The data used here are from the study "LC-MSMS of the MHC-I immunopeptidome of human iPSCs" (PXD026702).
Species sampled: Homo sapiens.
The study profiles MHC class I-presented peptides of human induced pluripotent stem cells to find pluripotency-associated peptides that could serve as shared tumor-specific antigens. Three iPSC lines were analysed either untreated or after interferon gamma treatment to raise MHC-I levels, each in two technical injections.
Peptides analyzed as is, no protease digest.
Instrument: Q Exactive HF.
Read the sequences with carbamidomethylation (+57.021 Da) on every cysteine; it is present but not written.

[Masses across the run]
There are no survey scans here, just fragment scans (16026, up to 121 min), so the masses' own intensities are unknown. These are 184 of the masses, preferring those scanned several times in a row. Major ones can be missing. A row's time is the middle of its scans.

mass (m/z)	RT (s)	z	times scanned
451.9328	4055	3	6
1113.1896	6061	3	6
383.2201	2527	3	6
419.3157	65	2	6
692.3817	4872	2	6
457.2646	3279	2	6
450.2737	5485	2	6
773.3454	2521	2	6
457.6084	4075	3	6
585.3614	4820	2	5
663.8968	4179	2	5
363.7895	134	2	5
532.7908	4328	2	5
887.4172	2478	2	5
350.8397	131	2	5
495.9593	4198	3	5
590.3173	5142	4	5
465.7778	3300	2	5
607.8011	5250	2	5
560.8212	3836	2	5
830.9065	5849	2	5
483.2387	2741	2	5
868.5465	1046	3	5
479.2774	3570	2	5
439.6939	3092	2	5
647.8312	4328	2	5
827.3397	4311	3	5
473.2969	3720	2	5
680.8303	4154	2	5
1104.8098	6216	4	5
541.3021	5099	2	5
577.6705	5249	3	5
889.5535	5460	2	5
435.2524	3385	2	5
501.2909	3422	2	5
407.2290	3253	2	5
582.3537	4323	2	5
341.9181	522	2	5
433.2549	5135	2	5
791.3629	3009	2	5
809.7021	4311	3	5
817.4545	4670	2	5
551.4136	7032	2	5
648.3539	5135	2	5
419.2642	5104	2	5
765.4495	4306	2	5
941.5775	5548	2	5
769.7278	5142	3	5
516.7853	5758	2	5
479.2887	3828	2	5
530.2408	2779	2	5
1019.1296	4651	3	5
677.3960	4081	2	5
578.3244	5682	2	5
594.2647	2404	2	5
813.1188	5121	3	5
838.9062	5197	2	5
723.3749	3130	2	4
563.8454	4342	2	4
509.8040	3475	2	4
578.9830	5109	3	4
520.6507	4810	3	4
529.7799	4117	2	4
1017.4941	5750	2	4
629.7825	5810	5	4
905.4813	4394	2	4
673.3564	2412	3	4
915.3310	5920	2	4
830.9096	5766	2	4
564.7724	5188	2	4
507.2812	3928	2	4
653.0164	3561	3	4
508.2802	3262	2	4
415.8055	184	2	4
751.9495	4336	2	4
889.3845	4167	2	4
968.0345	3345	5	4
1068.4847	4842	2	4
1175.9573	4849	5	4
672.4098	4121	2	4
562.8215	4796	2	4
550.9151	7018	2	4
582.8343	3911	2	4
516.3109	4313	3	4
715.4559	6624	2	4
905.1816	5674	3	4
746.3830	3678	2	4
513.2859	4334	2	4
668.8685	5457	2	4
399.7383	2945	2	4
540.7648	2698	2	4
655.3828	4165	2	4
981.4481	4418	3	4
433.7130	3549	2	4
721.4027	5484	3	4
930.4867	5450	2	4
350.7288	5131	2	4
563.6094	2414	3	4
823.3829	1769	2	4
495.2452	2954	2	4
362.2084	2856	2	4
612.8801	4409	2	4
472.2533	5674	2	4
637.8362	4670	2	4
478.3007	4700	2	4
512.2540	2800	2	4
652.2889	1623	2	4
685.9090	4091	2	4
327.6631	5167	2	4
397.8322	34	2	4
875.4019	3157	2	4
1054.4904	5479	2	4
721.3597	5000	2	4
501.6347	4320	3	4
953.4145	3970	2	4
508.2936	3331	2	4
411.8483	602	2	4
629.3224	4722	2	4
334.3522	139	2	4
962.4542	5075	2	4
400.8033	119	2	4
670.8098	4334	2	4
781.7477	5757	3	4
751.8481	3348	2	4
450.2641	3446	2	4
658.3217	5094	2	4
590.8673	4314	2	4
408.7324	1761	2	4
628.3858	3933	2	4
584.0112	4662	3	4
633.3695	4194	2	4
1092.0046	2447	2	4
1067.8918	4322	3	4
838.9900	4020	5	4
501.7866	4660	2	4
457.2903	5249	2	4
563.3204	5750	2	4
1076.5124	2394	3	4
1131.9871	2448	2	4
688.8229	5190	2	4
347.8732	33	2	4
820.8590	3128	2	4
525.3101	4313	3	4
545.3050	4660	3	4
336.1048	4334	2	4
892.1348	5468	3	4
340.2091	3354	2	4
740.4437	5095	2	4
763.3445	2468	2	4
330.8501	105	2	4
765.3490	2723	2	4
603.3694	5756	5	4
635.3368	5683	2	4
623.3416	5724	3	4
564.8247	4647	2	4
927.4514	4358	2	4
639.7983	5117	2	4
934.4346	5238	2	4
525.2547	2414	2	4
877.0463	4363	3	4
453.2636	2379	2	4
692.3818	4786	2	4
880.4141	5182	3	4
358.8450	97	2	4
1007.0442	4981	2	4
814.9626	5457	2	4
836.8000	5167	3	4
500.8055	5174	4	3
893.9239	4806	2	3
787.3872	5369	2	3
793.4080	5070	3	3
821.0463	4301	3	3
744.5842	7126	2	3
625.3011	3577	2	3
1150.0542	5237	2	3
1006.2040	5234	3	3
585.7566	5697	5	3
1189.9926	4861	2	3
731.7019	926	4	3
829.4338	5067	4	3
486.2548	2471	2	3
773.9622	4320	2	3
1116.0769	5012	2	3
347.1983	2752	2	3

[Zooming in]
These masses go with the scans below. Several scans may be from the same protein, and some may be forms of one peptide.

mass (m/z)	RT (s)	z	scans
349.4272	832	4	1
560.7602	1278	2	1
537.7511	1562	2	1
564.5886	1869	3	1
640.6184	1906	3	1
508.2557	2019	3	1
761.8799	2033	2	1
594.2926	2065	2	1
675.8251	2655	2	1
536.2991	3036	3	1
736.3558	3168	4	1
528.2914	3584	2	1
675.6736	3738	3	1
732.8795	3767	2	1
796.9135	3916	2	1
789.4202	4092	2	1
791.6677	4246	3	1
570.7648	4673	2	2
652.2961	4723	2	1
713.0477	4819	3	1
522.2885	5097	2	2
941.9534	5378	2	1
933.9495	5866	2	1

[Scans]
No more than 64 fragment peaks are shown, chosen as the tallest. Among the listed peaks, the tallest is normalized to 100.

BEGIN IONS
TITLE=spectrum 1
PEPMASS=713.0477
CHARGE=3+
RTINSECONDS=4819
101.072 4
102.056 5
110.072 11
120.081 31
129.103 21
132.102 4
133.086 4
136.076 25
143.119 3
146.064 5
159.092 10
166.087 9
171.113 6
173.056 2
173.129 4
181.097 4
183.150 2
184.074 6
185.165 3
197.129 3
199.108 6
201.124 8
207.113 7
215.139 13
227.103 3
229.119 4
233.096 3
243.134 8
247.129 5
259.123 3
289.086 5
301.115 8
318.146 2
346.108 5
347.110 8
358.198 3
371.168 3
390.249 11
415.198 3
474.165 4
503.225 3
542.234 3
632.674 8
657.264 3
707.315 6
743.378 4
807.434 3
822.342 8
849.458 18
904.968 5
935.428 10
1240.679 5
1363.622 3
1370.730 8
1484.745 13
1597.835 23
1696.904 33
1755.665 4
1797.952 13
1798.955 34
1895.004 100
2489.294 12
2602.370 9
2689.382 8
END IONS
Explained peaks: 166.087 y1 | 1240.679 y10 | 1484.745 y12 | 1597.835 y13 | 1696.904 y14 | 1797.952 y15 | 1895.004 y16 | 243.134 b2 | 215.139 a2 | 171.113 internal PT-28 | 173.129 internal TV-28 | 181.097 internal PT-18 | 199.108 internal PT | 201.124 internal TV | 227.103 internal EP | 229.119 internal ID | 101.072 Imm-Q | 102.056 Imm-E | 120.081 Imm-F | 136.076 Imm-Y
Best candidate: LEPTVIDEVRTGTYRQLF
Confidence: very likely
Other contenders: nothing close

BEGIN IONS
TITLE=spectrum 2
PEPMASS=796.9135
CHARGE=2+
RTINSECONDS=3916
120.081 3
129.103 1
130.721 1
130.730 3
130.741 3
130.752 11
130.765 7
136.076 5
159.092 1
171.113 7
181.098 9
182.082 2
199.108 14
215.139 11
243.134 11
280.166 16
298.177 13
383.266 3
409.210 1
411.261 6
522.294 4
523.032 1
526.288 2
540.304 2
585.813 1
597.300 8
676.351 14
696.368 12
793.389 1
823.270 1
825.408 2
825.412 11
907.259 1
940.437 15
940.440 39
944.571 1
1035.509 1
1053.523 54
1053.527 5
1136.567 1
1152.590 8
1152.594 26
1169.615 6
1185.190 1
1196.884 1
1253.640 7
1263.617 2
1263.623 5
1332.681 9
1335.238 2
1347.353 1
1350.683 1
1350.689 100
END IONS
Compared with scan 1, the neutral mass is about 544.31 Da lighter. Shared peaks include that scan's b2. Moved by the same mass: scan 1's y10 to 696.368 (y6 here), y12 to 940.437 (y8 here), y13 to 1053.523 (y9 here), y14 to 1152.590 (y10 here), y15 to 1253.640 (y11 here).
Explained peaks: 182.082 y1 | 597.300 y5 | 696.368 y6 | 825.412 y7 | 940.437 y8 | 1053.523 y9 | 1152.590 y10 | 1253.640 y11 | 1350.689 y12 | 243.134 b2 | 540.304 b5 | 1035.509 y9-18 | 1332.681 y12-18 | 522.294 b5-18 | 215.139 a2 | 171.113 internal PT-28 | 181.098 internal PT-18 | 199.108 internal PT | 280.166 internal PTV-18 | 298.177 internal PTV | 411.261 internal PTVI | 526.288 internal PTVID | 136.076 Imm-Y
Best candidate: LEPTVIDEVRTGTY
Confidence: near certain
Other contenders: nothing close

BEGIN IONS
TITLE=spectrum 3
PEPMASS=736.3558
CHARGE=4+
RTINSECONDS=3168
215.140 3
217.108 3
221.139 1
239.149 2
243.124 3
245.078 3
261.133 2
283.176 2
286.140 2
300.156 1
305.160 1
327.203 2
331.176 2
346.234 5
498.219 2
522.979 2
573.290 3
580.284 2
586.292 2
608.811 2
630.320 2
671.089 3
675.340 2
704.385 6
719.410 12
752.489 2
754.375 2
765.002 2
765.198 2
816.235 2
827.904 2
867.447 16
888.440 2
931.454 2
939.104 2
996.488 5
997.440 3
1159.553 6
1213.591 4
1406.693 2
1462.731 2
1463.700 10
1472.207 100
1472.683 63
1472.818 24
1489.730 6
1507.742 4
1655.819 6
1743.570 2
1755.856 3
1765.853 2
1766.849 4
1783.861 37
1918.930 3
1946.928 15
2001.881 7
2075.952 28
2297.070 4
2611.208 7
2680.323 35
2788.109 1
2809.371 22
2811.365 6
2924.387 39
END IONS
Explained peaks: 704.385 y5 | 867.447 y6 | 996.488 y7 | 1159.553 y8 | 580.284 y8^2+ | 675.340 b11^2+ | 1406.693 b12 | 1507.742 b13 | 754.375 b13^2+ | 827.904 b14^2+ | 1783.861 b15 | 1946.928 b16 | 2075.952 b17 | 1489.730 b13-18 | 1765.853 b15-18 | 1755.856 a15 | 1918.930 a16 | 1766.849 b15-18 isotope
Best candidate: ERETPPRFAQHGTFEYEYSQRWK
Confidence: very likely
Other contenders: nothing close

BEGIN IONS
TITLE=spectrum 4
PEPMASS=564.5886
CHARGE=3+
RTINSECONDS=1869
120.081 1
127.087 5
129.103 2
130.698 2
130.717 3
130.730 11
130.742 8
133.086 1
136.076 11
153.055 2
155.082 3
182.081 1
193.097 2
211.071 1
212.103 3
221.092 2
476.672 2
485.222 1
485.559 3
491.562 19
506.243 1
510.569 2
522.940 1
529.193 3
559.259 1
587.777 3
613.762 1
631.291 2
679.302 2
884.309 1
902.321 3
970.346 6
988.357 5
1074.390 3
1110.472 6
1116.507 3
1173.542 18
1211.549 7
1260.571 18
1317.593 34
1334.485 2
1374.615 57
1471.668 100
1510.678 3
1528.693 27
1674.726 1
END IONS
Explained peaks: 182.081 y1 | 1173.542 y12 | 1260.571 y13 | 1317.593 y14 | 1374.615 y15 | 1471.668 y16 | 1528.693 y17 | 221.092 b2 | 1510.678 b17 | 679.302 y15-17^2+ | 193.097 a2 | 127.087 internal GP-28 | 155.082 internal GP | 212.103 internal GPG | 136.076 Imm-Y
Best candidate: YGPGGSGGSGGYGGRSRY
Confidence: very likely
Other contenders: nothing close

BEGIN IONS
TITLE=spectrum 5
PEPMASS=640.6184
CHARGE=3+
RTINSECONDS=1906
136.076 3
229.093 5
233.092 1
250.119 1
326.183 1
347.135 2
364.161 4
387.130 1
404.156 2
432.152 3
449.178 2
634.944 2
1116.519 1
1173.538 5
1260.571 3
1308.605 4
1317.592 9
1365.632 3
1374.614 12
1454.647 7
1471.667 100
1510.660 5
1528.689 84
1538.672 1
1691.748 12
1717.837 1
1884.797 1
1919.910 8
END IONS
Relative to scan 4, this peptide measures about 228.09 Da heavier. The peaks in common include that scan's y12, y13, y14, y15, y16 and y17. Moved by the same mass: scan 4's b2 to 449.178 (b5 here).
Explained peaks: 1116.519 y11 | 1173.538 y12 | 1260.571 y13 | 1317.592 y14 | 1374.614 y15 | 1471.667 y16 | 1528.689 y17 | 1691.748 y18 | 229.093 b3 | 449.178 b5 | 1454.647 y16-17 | 432.152 b5-17 | 634.944 precursor-17^3+ | 136.076 Imm-Y
Best candidate: GGNYGPGGSGGSGGYGGRSRY
Confidence: very likely
Other contenders: nothing close

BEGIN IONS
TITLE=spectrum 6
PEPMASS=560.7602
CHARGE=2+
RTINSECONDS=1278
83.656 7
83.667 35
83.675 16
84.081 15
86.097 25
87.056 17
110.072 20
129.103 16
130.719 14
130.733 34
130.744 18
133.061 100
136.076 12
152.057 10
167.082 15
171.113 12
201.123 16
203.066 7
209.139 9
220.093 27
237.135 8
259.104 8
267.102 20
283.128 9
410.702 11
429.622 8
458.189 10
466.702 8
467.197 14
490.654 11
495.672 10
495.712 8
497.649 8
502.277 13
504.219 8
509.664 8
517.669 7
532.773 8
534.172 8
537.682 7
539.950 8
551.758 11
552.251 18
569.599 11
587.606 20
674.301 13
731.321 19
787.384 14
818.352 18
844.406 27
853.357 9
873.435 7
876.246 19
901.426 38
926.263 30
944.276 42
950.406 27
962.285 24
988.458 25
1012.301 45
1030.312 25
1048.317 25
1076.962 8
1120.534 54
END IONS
Explained peaks: 133.061 y1 | 220.093 y2 | 853.357 y11 | 950.406 y12 | 504.219 y13^2+ | 171.113 b2 | 502.277 b5 | 787.384 b10 | 844.406 b11 | 901.426 b12 | 988.458 b13 | 203.066 y2-17 | 259.104 y3-18 | 466.702 y12-18^2+ | 467.197 y12-17^2+ | 873.435 a12 | 551.758 precursor-18^2+ | 552.251 precursor-17^2+ | 86.097 Imm-L/I | 87.056 Imm-N | 110.072 Imm-H
Best candidate: LGPPHGGGGGGGSN
Confidence: near certain
Other contenders: nothing close

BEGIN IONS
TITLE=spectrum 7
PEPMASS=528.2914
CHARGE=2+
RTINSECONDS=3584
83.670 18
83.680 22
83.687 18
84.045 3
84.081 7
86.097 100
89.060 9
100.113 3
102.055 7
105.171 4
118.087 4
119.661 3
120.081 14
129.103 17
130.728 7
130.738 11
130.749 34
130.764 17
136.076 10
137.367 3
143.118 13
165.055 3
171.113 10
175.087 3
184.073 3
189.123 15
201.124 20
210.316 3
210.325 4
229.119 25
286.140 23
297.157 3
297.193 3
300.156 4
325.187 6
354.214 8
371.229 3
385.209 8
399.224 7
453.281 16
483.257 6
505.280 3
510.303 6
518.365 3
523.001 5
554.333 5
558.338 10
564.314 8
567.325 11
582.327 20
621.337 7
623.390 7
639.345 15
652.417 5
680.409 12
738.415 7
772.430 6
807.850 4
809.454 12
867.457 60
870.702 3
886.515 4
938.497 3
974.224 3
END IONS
Explained peaks: 118.087 y1 | 189.123 y2 | 325.187 b3 | 453.281 b4 | 623.390 b6 | 738.415 b7 | 867.457 b8 | 938.497 b9 | 171.113 y2-18 | 300.156 y3-18 | 297.193 a3 | 286.140 internal AVD | 84.045 Imm-E-18 | 84.081 Imm-K-17 | 86.097 Imm-L/I | 102.055 Imm-E
Best candidate: PNIKAVDEAV
Confidence: very likely
Other contenders: nothing close

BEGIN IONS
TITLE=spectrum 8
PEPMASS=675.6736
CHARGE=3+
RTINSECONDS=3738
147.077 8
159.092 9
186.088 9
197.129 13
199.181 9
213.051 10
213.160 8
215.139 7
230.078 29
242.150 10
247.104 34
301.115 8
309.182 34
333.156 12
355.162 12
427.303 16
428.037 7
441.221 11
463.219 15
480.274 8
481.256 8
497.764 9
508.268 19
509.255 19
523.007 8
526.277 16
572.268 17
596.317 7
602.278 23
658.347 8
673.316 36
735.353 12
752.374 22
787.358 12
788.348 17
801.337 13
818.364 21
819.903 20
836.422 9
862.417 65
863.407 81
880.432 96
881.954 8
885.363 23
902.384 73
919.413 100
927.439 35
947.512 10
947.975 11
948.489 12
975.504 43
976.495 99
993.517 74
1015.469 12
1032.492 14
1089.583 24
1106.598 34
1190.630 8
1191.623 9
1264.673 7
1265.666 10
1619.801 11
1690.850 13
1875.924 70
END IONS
Explained peaks: 247.104 y2 | 818.364 y8 | 919.413 y9 | 1032.492 y10 | 242.150 b2 | 526.277 b4 | 752.374 b6 | 880.432 b7 | 993.517 b8 | 1106.598 b9 | 1264.673 b11 | 230.078 y2-17 | 301.115 y3-17 | 801.337 y8-17 | 902.384 y9-17 | 1015.469 y10-17 | 508.268 b4-18 | 509.255 b4-17 | 735.353 b6-17 | 862.417 b7-18 | 863.407 b7-17 | 975.504 b8-18 | 976.495 b8-17 | 1089.583 b9-17 | 1190.630 b10-17 | 1619.801 b14-17 | 1690.850 b15-17 | 1875.924 b17-17 | 186.088 internal AN | 197.129 internal IT-18 | 215.139 internal IT | 355.162 internal PEQ | 1191.623 b10-17 isotope | 1265.666 b11 isotope
Best candidate: QLFHPEQLITGKEDAANN
Confidence: likely
Other contenders: QIFHPEQLITGKEDAANN, long shot

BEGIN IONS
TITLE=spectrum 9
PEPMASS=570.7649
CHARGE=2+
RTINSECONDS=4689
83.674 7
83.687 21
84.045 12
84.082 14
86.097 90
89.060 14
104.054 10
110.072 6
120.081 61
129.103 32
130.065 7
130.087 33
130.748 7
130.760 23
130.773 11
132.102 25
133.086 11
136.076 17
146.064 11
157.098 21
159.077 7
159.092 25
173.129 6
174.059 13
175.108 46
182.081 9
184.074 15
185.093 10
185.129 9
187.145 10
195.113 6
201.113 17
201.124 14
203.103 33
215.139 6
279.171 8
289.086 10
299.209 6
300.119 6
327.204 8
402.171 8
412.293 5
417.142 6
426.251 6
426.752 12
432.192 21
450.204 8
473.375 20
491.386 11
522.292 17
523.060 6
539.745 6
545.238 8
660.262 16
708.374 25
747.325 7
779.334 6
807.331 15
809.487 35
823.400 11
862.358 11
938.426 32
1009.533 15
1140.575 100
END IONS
Explained peaks: 132.102 y1 | 279.171 y2 | 522.292 y4 | 708.374 y5 | 823.400 y6 | 938.426 y7 | 203.103 b2 | 747.325 b6 | 862.358 b7 | 185.093 b2-18 | 300.119 b3-18 | 175.108 a2 | 417.142 internal DDW | 545.238 internal DDWK | 84.082 Imm-K-17 | 86.097 Imm-L/I | 120.081 Imm-F | 159.092 Imm-W
Best candidate: TTDDWKDFL
Confidence: near certain
Other contenders: nothing close

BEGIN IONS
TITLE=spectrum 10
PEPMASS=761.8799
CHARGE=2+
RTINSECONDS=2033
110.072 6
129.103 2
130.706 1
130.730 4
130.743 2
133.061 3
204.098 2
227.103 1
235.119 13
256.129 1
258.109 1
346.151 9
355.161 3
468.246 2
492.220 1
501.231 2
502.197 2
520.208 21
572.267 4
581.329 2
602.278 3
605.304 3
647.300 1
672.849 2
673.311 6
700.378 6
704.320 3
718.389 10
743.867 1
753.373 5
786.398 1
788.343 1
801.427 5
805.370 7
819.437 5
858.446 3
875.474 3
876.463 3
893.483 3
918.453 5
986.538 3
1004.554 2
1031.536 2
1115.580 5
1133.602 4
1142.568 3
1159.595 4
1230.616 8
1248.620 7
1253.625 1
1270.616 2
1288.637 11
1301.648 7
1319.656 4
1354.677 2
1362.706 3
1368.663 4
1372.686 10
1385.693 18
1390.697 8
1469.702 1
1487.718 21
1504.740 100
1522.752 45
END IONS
Explained peaks: 133.061 y1 | 204.098 y2 | 647.300 y6 | 704.320 y7 | 805.370 y8 | 918.453 y9 | 1031.536 y10 | 1159.595 y11 | 1288.637 y12 | 1385.693 y13 | 235.119 b2 | 492.220 b4 | 605.304 b5 | 718.389 b6 | 819.437 b7 | 876.463 b8 | 1004.554 b9 | 1133.602 b10 | 1248.620 b11 | 1319.656 b12 | 1390.697 b13 | 258.109 y3-17 | 788.343 y8-17 | 1142.568 y11-17 | 1368.663 y13-17 | 346.151 b3-18 | 700.378 b6-18 | 801.427 b7-18 | 858.446 b8-18 | 986.538 b9-18 | 1115.580 b10-18 | 1230.616 b11-18 | 1301.648 b12-18 | 1372.686 b13-18 | 1362.706 a13 | 1522.752 precursor | 227.103 internal PE | 355.161 internal PEQ | 468.246 internal PEQL | 581.329 internal PEQLI | 110.072 Imm-H
Best candidate: HPEQLITGKEDAAN
Confidence: near certain
Other contenders: nothing close

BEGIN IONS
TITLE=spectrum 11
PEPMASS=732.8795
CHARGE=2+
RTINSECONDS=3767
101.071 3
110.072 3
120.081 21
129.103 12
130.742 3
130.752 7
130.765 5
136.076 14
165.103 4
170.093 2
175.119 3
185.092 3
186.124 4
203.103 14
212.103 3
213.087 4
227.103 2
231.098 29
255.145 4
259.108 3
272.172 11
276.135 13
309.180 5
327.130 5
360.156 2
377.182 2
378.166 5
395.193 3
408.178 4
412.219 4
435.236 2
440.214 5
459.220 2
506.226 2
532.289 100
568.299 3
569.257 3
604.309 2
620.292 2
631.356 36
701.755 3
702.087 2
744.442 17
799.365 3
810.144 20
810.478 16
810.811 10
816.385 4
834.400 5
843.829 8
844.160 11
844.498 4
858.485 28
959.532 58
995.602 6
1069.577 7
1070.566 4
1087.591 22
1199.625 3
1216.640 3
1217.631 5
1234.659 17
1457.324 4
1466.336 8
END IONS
Explained peaks: 175.119 y1 | 272.172 y2 | 435.236 y3 | 532.289 y4 | 631.356 y5 | 744.442 y6 | 858.485 y7 | 959.532 y8 | 1087.591 y9 | 1234.659 y10 | 231.098 b2 | 378.166 b3 | 506.226 b4 | 834.400 b7 | 255.145 y2-17 | 1069.577 y9-18 | 1070.566 y9-17 | 1216.640 y10-18 | 1217.631 y10-17 | 213.087 b2-18 | 360.156 b3-18 | 816.385 b7-18 | 203.103 a2 | 276.135 internal FQ | 377.182 internal FQT | 101.071 Imm-Q | 120.081 Imm-F | 136.076 Imm-Y
Best candidate: TEFQTNLVPYPR
Confidence: near certain
Other contenders: nothing close

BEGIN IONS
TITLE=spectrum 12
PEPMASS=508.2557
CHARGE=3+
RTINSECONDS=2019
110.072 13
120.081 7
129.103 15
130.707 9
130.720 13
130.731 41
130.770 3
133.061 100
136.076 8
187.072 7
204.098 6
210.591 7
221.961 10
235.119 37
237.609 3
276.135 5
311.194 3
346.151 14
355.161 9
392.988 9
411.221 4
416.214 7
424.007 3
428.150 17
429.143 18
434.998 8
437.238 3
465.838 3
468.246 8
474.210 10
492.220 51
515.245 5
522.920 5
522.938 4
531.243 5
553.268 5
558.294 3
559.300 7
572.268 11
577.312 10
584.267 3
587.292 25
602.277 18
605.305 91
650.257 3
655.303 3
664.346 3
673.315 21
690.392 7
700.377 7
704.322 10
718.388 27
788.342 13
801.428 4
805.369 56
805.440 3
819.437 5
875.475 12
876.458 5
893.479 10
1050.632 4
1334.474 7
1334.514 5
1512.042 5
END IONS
The same neutral mass as scan 10, in a different charge state and at about the same time. Shared peaks include scan 10's b5, b6, b7, b8, y1, y2, y7 and y8.
Explained peaks: 133.061 y1 | 204.098 y2 | 704.322 y7 | 805.369 y8 | 235.119 b2 | 492.220 b4 | 605.305 b5 | 718.388 b6 | 819.437 b7 | 876.458 b8 | 187.072 y2-17 | 788.342 y8-17 | 346.151 b3-18 | 474.210 b4-18 | 237.609 b4-18^2+ | 587.292 b5-18 | 700.377 b6-18 | 801.428 b7-18 | 558.294 b10-18^2+ | 577.312 a5 | 690.392 a6 | 355.161 internal PEQ | 416.214 internal TGKE | 468.246 internal PEQL | 110.072 Imm-H
Best candidate: HPEQLITGKEDAAN
Confidence: near certain
Other contenders: nothing close

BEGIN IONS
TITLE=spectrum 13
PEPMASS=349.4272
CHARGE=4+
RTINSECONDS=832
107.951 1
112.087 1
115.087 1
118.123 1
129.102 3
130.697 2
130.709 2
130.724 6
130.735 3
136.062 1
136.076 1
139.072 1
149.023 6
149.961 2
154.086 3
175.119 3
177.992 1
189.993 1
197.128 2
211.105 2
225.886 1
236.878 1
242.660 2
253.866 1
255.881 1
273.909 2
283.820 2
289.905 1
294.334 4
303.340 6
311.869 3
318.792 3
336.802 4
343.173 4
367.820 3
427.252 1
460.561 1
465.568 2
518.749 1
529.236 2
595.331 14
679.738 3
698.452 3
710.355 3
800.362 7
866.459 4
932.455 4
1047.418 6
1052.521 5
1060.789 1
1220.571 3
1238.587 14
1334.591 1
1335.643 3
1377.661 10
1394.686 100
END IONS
Explained peaks: 175.119 y1 | 595.331 y4 | 710.355 y5 | 866.459 y6 | 1052.521 y8 | 1238.587 y10 | 343.173 b3 | 529.236 b5 | 800.362 b7 | 1220.571 b10 | 465.568 precursor^3+ | 1394.686 precursor | 112.087 Imm-R-17 | 136.076 Imm-Y
Best candidate: RGEADRDTYRR
Confidence: near certain
Other contenders: nothing close

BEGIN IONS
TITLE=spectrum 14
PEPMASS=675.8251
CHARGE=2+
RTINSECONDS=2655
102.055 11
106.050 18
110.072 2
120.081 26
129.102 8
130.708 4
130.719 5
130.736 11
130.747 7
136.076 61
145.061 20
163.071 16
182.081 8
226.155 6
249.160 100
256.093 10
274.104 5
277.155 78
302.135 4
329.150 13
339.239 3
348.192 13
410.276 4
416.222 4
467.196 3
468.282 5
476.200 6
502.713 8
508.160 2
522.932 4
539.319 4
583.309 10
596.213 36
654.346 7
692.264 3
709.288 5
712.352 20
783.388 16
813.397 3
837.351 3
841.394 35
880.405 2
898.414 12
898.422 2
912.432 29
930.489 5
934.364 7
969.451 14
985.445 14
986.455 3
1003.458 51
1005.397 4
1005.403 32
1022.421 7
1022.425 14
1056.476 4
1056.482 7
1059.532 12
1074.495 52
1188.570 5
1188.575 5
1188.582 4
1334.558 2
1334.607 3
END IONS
Explained peaks: 106.050 y1 | 163.071 y2 | 1003.458 y9 | 1074.495 y10 | 277.155 b2 | 348.192 b3 | 930.489 b8 | 1059.532 b9 | 1188.575 b10 | 145.061 y2-18 | 274.104 y3-18 | 985.445 y9-18 | 1056.482 y10-18 | 249.160 a2 | 226.155 internal PK | 339.239 internal PKI | 410.276 internal LAPK | 468.282 internal PKIE | 583.309 internal PKIED | 712.352 internal PKIEDE | 102.055 Imm-E | 136.076 Imm-Y | 986.455 y9-18 isotope
Best candidate: YLAPKIEDEEGS
Confidence: near certain
Other contenders: nothing close

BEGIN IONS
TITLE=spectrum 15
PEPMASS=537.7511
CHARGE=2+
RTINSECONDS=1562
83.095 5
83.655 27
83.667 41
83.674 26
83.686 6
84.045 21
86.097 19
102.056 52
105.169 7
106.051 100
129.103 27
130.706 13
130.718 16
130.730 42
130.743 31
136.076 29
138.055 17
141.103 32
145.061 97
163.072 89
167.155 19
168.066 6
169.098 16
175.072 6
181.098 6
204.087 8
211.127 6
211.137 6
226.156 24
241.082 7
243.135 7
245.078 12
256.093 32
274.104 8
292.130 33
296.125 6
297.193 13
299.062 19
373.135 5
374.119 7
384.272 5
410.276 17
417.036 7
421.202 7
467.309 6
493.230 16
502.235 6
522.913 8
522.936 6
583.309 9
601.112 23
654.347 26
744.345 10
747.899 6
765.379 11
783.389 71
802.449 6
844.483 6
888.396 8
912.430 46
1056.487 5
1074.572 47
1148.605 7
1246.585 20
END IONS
Compared with scan 14, this peptide measures about 276.15 Da lighter. Recurring here: scan 14's y1 and y2. Shifted by that mass: that scan's b8 to 654.347 (b6 here), b9 to 783.389 (b7 here), b10 to 912.430 (b8 here).
Explained peaks: 106.051 y1 | 163.072 y2 | 502.235 y9^2+ | 169.098 b2 | 297.193 b3 | 410.276 b4 | 654.347 b6 | 783.389 b7 | 912.430 b8 | 145.061 y2-18 | 274.104 y3-18 | 888.396 y8-18 | 493.230 y9-18^2+ | 765.379 b7-18 | 141.103 a2 | 226.156 internal PK | 243.135 internal IE | 245.078 internal ED | 374.119 internal EDE | 583.309 internal PKIED | 84.045 Imm-E-18 | 86.097 Imm-L/I | 102.056 Imm-E
Best candidate: APKIEDEEGS
Confidence: near certain
Other contenders: nothing close

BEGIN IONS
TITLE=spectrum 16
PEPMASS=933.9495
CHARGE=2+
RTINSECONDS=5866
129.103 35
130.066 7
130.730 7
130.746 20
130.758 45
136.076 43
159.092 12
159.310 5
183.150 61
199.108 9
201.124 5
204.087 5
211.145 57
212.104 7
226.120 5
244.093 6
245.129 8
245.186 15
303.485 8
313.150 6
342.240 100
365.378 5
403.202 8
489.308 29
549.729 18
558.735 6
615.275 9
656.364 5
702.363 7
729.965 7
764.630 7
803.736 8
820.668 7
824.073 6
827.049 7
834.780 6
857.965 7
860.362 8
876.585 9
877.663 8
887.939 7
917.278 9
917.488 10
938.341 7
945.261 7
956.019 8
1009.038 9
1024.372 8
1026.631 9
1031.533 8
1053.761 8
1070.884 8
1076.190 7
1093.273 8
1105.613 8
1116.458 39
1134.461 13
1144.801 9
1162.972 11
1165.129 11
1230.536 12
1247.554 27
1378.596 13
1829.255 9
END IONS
Explained peaks: 245.186 y2 | 342.240 y3 | 489.308 y4 | 199.108 b2 | 313.150 b3 | 1134.461 b11 | 1247.554 b12 | 1378.596 b13 | 1116.458 b11-18 | 1230.536 b12-17 | 136.076 Imm-Y
Best candidate: TPNPYASDNSSLMFPIL
Confidence: very likely
Other contenders: nothing close

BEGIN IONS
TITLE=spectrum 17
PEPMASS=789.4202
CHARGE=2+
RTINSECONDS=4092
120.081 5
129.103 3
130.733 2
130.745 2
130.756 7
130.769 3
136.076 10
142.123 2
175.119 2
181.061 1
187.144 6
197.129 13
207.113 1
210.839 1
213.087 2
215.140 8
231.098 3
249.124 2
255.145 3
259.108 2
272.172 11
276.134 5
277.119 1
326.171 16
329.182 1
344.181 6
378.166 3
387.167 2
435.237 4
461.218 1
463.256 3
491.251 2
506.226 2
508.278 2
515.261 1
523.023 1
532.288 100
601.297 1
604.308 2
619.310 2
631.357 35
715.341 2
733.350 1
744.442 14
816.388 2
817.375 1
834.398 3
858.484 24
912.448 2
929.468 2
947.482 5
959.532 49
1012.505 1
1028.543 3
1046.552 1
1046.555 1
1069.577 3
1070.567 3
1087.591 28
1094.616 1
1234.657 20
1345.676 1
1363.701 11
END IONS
Relative to scan 11, this peptide measures about 113.08 Da heavier. Recurring here: scan 11's y3, y4, y5, y6, y7, y8, y9 and y10. Moved by the same mass: scan 11's b2 to 344.181 (b3 here), b3 to 491.251 (b4 here), b4 to 619.310 (b5 here), b7 to 947.482 (b8 here).
Explained peaks: 175.119 y1 | 272.172 y2 | 435.237 y3 | 532.288 y4 | 631.357 y5 | 744.442 y6 | 858.484 y7 | 959.532 y8 | 1087.591 y9 | 1234.657 y10 | 1363.701 y11 | 215.140 b2 | 344.181 b3 | 491.251 b4 | 619.310 b5 | 834.398 b7 | 947.482 b8 | 1046.552 b9 | 255.145 y2-17 | 515.261 y4-17 | 1069.577 y9-18 | 1070.567 y9-17 | 197.129 b2-18 | 326.171 b3-18 | 601.297 b5-18 | 816.388 b7-18 | 817.375 b7-17 | 929.468 b8-18 | 1028.543 b9-18 | 187.144 a2 | 463.256 a4 | 213.087 internal TE-18 | 231.098 internal TE | 249.124 internal EF-28 | 259.108 internal EF-18 | 276.134 internal FQ | 277.119 internal EF | 329.182 internal TNL | 378.166 internal TEF | 506.226 internal TEFQ | 120.081 Imm-F | 136.076 Imm-Y
Best candidate: LTEFQTNLVPYPR
Confidence: near certain
Other contenders: nothing close

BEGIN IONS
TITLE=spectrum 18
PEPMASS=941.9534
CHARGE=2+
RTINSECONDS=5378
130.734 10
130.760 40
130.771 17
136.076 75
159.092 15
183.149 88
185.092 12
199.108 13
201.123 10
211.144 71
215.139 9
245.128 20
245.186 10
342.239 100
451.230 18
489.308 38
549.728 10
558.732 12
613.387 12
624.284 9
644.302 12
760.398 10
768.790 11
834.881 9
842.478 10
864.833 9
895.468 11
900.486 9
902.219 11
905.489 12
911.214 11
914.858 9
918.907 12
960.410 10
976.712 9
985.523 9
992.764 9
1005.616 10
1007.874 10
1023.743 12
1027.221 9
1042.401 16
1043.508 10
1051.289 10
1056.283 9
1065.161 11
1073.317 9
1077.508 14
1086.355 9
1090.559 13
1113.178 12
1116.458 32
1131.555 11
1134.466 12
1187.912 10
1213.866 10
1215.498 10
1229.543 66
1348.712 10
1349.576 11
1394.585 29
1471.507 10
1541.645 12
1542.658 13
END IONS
Compared with scan 16, the neutral mass is about 16.01 Da heavier. Shared peaks include scan 16's b2, b11, y2, y3 and y4. Moved by the same mass: scan 16's b13 to 1394.585.
Explained peaks: 245.186 y2 | 342.239 y3 | 489.308 y4 | 199.108 b2 | 644.302 b6 | 960.410 b9 | 1134.466 b11 | 1394.585 b13 | 1541.645 b14 | 905.489 y8-18 | 1116.458 b11-18 | 1229.543 b12-18 | 136.076 Imm-Y | 1542.658 b14 isotope
Best candidate: TPNPYASDNSSLM[+15.9949]FPIL
Confidence: very likely
Other contenders: nothing close

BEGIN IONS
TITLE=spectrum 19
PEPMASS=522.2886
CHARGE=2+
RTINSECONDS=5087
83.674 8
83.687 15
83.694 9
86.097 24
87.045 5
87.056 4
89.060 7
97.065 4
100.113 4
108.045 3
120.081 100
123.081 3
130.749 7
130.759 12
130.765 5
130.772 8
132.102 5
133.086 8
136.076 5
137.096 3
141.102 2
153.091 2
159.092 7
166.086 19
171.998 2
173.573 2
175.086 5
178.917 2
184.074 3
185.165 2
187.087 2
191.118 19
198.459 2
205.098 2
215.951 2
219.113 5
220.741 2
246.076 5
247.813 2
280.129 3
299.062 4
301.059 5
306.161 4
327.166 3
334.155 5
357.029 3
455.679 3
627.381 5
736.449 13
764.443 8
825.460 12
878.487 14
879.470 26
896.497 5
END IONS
Explained peaks: 166.086 y1 | 280.129 y2 | 825.460 y6 | 896.497 y7 | 219.113 b2 | 764.443 b6 | 878.487 b7 | 879.470 y7-17 | 191.118 a2 | 736.449 a6 | 86.097 Imm-L/I | 87.056 Imm-N | 120.081 Imm-F | 136.076 Imm-Y
Best candidate: FALRYLNF
Confidence: very likely
Other contenders: nothing close

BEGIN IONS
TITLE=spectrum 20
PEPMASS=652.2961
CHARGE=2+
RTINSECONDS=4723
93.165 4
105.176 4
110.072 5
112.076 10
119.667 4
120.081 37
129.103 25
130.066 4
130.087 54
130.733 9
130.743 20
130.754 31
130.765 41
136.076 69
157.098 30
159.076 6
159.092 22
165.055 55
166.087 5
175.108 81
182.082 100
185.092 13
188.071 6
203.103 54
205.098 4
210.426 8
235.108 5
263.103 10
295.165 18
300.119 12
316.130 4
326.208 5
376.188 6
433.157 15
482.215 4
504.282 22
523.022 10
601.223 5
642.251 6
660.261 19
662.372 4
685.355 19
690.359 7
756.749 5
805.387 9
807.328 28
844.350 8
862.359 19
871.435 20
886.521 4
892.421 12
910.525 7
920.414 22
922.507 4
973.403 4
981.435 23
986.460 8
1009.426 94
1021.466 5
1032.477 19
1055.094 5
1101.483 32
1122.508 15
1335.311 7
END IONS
Against scan 9, this peptide measures about 163.06 Da heavier. Shared peaks include that scan's b2 and b7. Shifted by that mass: scan 9's y1 to 295.165 (y2 here), y4 to 685.355 (y5 here), y5 to 871.435 (y6 here), y6 to 986.460 (y7 here), y7 to 1101.483 (y8 here).
Explained peaks: 182.082 y1 | 295.165 y2 | 685.355 y5 | 871.435 y6 | 986.460 y7 | 1101.483 y8 | 203.103 b2 | 433.157 b4 | 862.359 b7 | 1009.426 b8 | 1122.508 b9 | 185.092 b2-18 | 300.119 b3-18 | 601.223 b5-18 | 844.350 b7-18 | 175.108 a2 | 981.435 a8 | 235.108 internal DF-28 | 263.103 internal DF | 376.188 internal DFL | 504.282 internal KDFL | 120.081 Imm-F | 136.076 Imm-Y | 159.092 Imm-W
Best candidate: TTDDWKDFLY
Confidence: near certain
Other contenders: nothing close

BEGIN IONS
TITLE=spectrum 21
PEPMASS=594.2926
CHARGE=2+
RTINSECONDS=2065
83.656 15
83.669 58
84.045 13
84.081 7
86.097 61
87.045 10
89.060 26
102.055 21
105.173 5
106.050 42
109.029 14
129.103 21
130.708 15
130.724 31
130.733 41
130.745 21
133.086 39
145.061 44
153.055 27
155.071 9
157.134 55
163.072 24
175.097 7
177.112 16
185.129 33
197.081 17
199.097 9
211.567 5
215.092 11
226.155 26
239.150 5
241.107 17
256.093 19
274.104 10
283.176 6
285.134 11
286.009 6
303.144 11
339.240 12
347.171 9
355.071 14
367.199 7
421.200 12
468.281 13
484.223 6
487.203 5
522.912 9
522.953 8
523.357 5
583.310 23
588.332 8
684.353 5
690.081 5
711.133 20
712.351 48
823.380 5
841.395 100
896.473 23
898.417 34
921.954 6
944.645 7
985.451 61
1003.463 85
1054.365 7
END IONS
Against scan 15, this peptide measures about 113.08 Da heavier. Recurring here: that scan's y1 and y2. Moved by the same mass: scan 15's b4 to 523.357 (b5 here), b7 to 896.473 (b8 here).
Explained peaks: 106.050 y1 | 163.072 y2 | 1003.463 y9 | 185.129 b2 | 523.357 b5 | 896.473 b8 | 145.061 y2-18 | 274.104 y3-18 | 985.451 y9-18 | 157.134 a2 | 339.240 internal PKI | 468.281 internal PKIE | 487.203 internal IEDE | 583.310 internal PKIED | 712.351 internal PKIEDE | 84.045 Imm-E-18 | 84.081 Imm-K-17 | 86.097 Imm-L/I | 102.055 Imm-E
Best candidate: LAPKIEDEEGS
Confidence: near certain
Other contenders: nothing close

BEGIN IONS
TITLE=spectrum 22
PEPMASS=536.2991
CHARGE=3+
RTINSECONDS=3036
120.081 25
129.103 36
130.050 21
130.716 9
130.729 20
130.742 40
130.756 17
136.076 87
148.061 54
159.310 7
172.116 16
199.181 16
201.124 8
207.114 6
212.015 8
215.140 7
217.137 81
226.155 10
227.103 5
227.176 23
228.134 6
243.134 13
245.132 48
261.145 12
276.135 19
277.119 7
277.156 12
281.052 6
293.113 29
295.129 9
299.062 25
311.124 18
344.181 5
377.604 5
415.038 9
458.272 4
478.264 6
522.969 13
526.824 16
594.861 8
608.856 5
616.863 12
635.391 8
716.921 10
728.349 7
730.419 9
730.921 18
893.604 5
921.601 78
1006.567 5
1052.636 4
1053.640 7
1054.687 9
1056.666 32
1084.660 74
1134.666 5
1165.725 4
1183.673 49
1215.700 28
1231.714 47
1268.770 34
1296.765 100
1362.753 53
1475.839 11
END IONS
Explained peaks: 148.061 y1 | 311.124 y2 | 1006.567 y8 | 1134.666 y9 | 1231.714 y10 | 1362.753 y11 | 1475.839 y12 | 245.132 b2 | 1183.673 b10 | 1296.765 b11 | 730.419 b12^2+ | 130.050 y1-18 | 293.113 y2-18 | 217.137 a2 | 1268.770 a11 | 226.155 internal PK | 277.156 internal IY | 136.076 Imm-Y
Best candidate: MLMPKKNRIAIYE
Confidence: near certain
Other contenders: nothing close

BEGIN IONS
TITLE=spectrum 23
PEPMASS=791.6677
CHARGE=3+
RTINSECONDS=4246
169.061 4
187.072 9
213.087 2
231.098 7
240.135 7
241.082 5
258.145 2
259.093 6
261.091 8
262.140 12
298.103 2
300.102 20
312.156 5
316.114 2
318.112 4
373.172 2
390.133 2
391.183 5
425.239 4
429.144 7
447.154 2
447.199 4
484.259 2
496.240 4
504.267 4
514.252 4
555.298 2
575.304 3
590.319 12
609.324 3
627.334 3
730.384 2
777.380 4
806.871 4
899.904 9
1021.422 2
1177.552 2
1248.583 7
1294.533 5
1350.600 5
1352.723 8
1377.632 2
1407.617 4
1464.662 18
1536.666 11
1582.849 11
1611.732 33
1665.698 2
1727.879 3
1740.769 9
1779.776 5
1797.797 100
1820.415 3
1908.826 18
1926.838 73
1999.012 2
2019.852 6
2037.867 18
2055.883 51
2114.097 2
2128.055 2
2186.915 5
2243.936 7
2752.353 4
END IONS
Explained peaks: 262.140 y2 | 391.183 y3 | 504.267 y4 | 575.304 y5 | 777.380 y7 | 1177.552 y10 | 1248.583 y11 | 1377.632 y12 | 1464.662 y13 | 1611.732 y14 | 1740.769 y15 | 1797.797 y16 | 1926.838 y17 | 2055.883 y18 | 2186.915 y19 | 2243.936 y20 | 187.072 b2 | 318.112 b3 | 447.154 b4 | 373.172 y3-18 | 1779.776 y16-18 | 1908.826 y17-18 | 2037.867 y18-18 | 169.061 b2-18 | 300.102 b3-18 | 429.144 b4-18 | 231.098 internal EE-28 | 240.135 internal EK-18 | 241.082 internal EE-18 | 258.145 internal EK | 259.093 internal EE | 261.091 internal ME | 298.103 internal EEG-18 | 316.114 internal EEG | 390.133 internal MEE
Best candidate: EGMEEGEFSEAREDMAALEKD
Confidence: near certain
Other contenders: nothing close

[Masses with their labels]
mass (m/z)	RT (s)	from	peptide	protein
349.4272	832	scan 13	RGEADRDTYRR	RPS10
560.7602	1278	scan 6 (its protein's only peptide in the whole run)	LGPPHGGGGGGGSN	RPRD2 (rests on one peptide)
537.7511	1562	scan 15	APKIEDEEGS	PCNA
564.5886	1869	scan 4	YGPGGSGGSGGYGGRSRY	HNRNPA2B1
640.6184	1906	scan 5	GGNYGPGGSGGSGGYGGRSRY	HNRNPA2B1
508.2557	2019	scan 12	HPEQLITGKEDAAN	TUBA1B (or a close relative)
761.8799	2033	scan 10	HPEQLITGKEDAAN	TUBA1B (or a close relative)
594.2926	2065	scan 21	LAPKIEDEEGS	PCNA
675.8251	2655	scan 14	YLAPKIEDEEGS	PCNA
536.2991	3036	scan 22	MLMPKKNRIAIYE	RPS10
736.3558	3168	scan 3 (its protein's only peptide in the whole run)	ERETPPRFAQHGTFEYEYSQRWK	SFPQ (rests on one peptide)
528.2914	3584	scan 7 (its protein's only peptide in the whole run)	PNIKAVDEAV	DHX30 (rests on one peptide)
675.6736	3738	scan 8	QLFHPEQLITGKEDAANN (I or L uncertain)	TUBA1B (or a close relative)
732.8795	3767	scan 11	TEFQTNLVPYPR	TUBA1B (or a close relative)
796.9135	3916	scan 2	LEPTVIDEVRTGTY	TUBA1B (or a close relative)
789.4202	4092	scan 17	LTEFQTNLVPYPR	TUBA1B (or a close relative)
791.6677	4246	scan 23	EGMEEGEFSEAREDMAALEKD	TUBA1B (or a close relative)
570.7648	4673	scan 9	TTDDWKDFL	LTA4H
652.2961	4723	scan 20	TTDDWKDFLY	LTA4H
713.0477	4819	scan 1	LEPTVIDEVRTGTYRQLF	TUBA1B (or a close relative)
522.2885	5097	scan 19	FALRYLNF	PCNA
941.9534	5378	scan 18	TPNPYASDNSSLM[+15.9949]FPIL	MLEC
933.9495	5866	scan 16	TPNPYASDNSSLMFPIL	MLEC

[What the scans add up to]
- Scans 1, 2, 8, 10, 11, 12, 17 and 23: 7 peptides of Tubulin alpha-1B chain (TUBA1B, P68363). These scans cover residues 70-102, 252-264 and 411-431 of its 451 residues. Each could also come from a close relative.
- Scans 4 and 5: 2 peptides of Heterogeneous nuclear ribonucleoproteins A2/B1 (HNRNPA2B1, P22626). These scans cover residues 333-353 of its 353 residues.
- Scans 9 and 20: 2 peptides of Leukotriene A-4 hydrolase (LTA4H, P09960). These scans cover residues 421-430 of its 611 residues.
- Scans 13 and 22: 2 peptides of Small ribosomal subunit protein eS10 (RPS10, P46783). These scans cover residues 1-13 and 119-129 of its 165 residues.
- Scans 14, 15, 19 and 21: 4 peptides of Proliferating cell nuclear antigen (PCNA, P12004). These scans cover residues 207-214 and 250-261 of its 261 residues.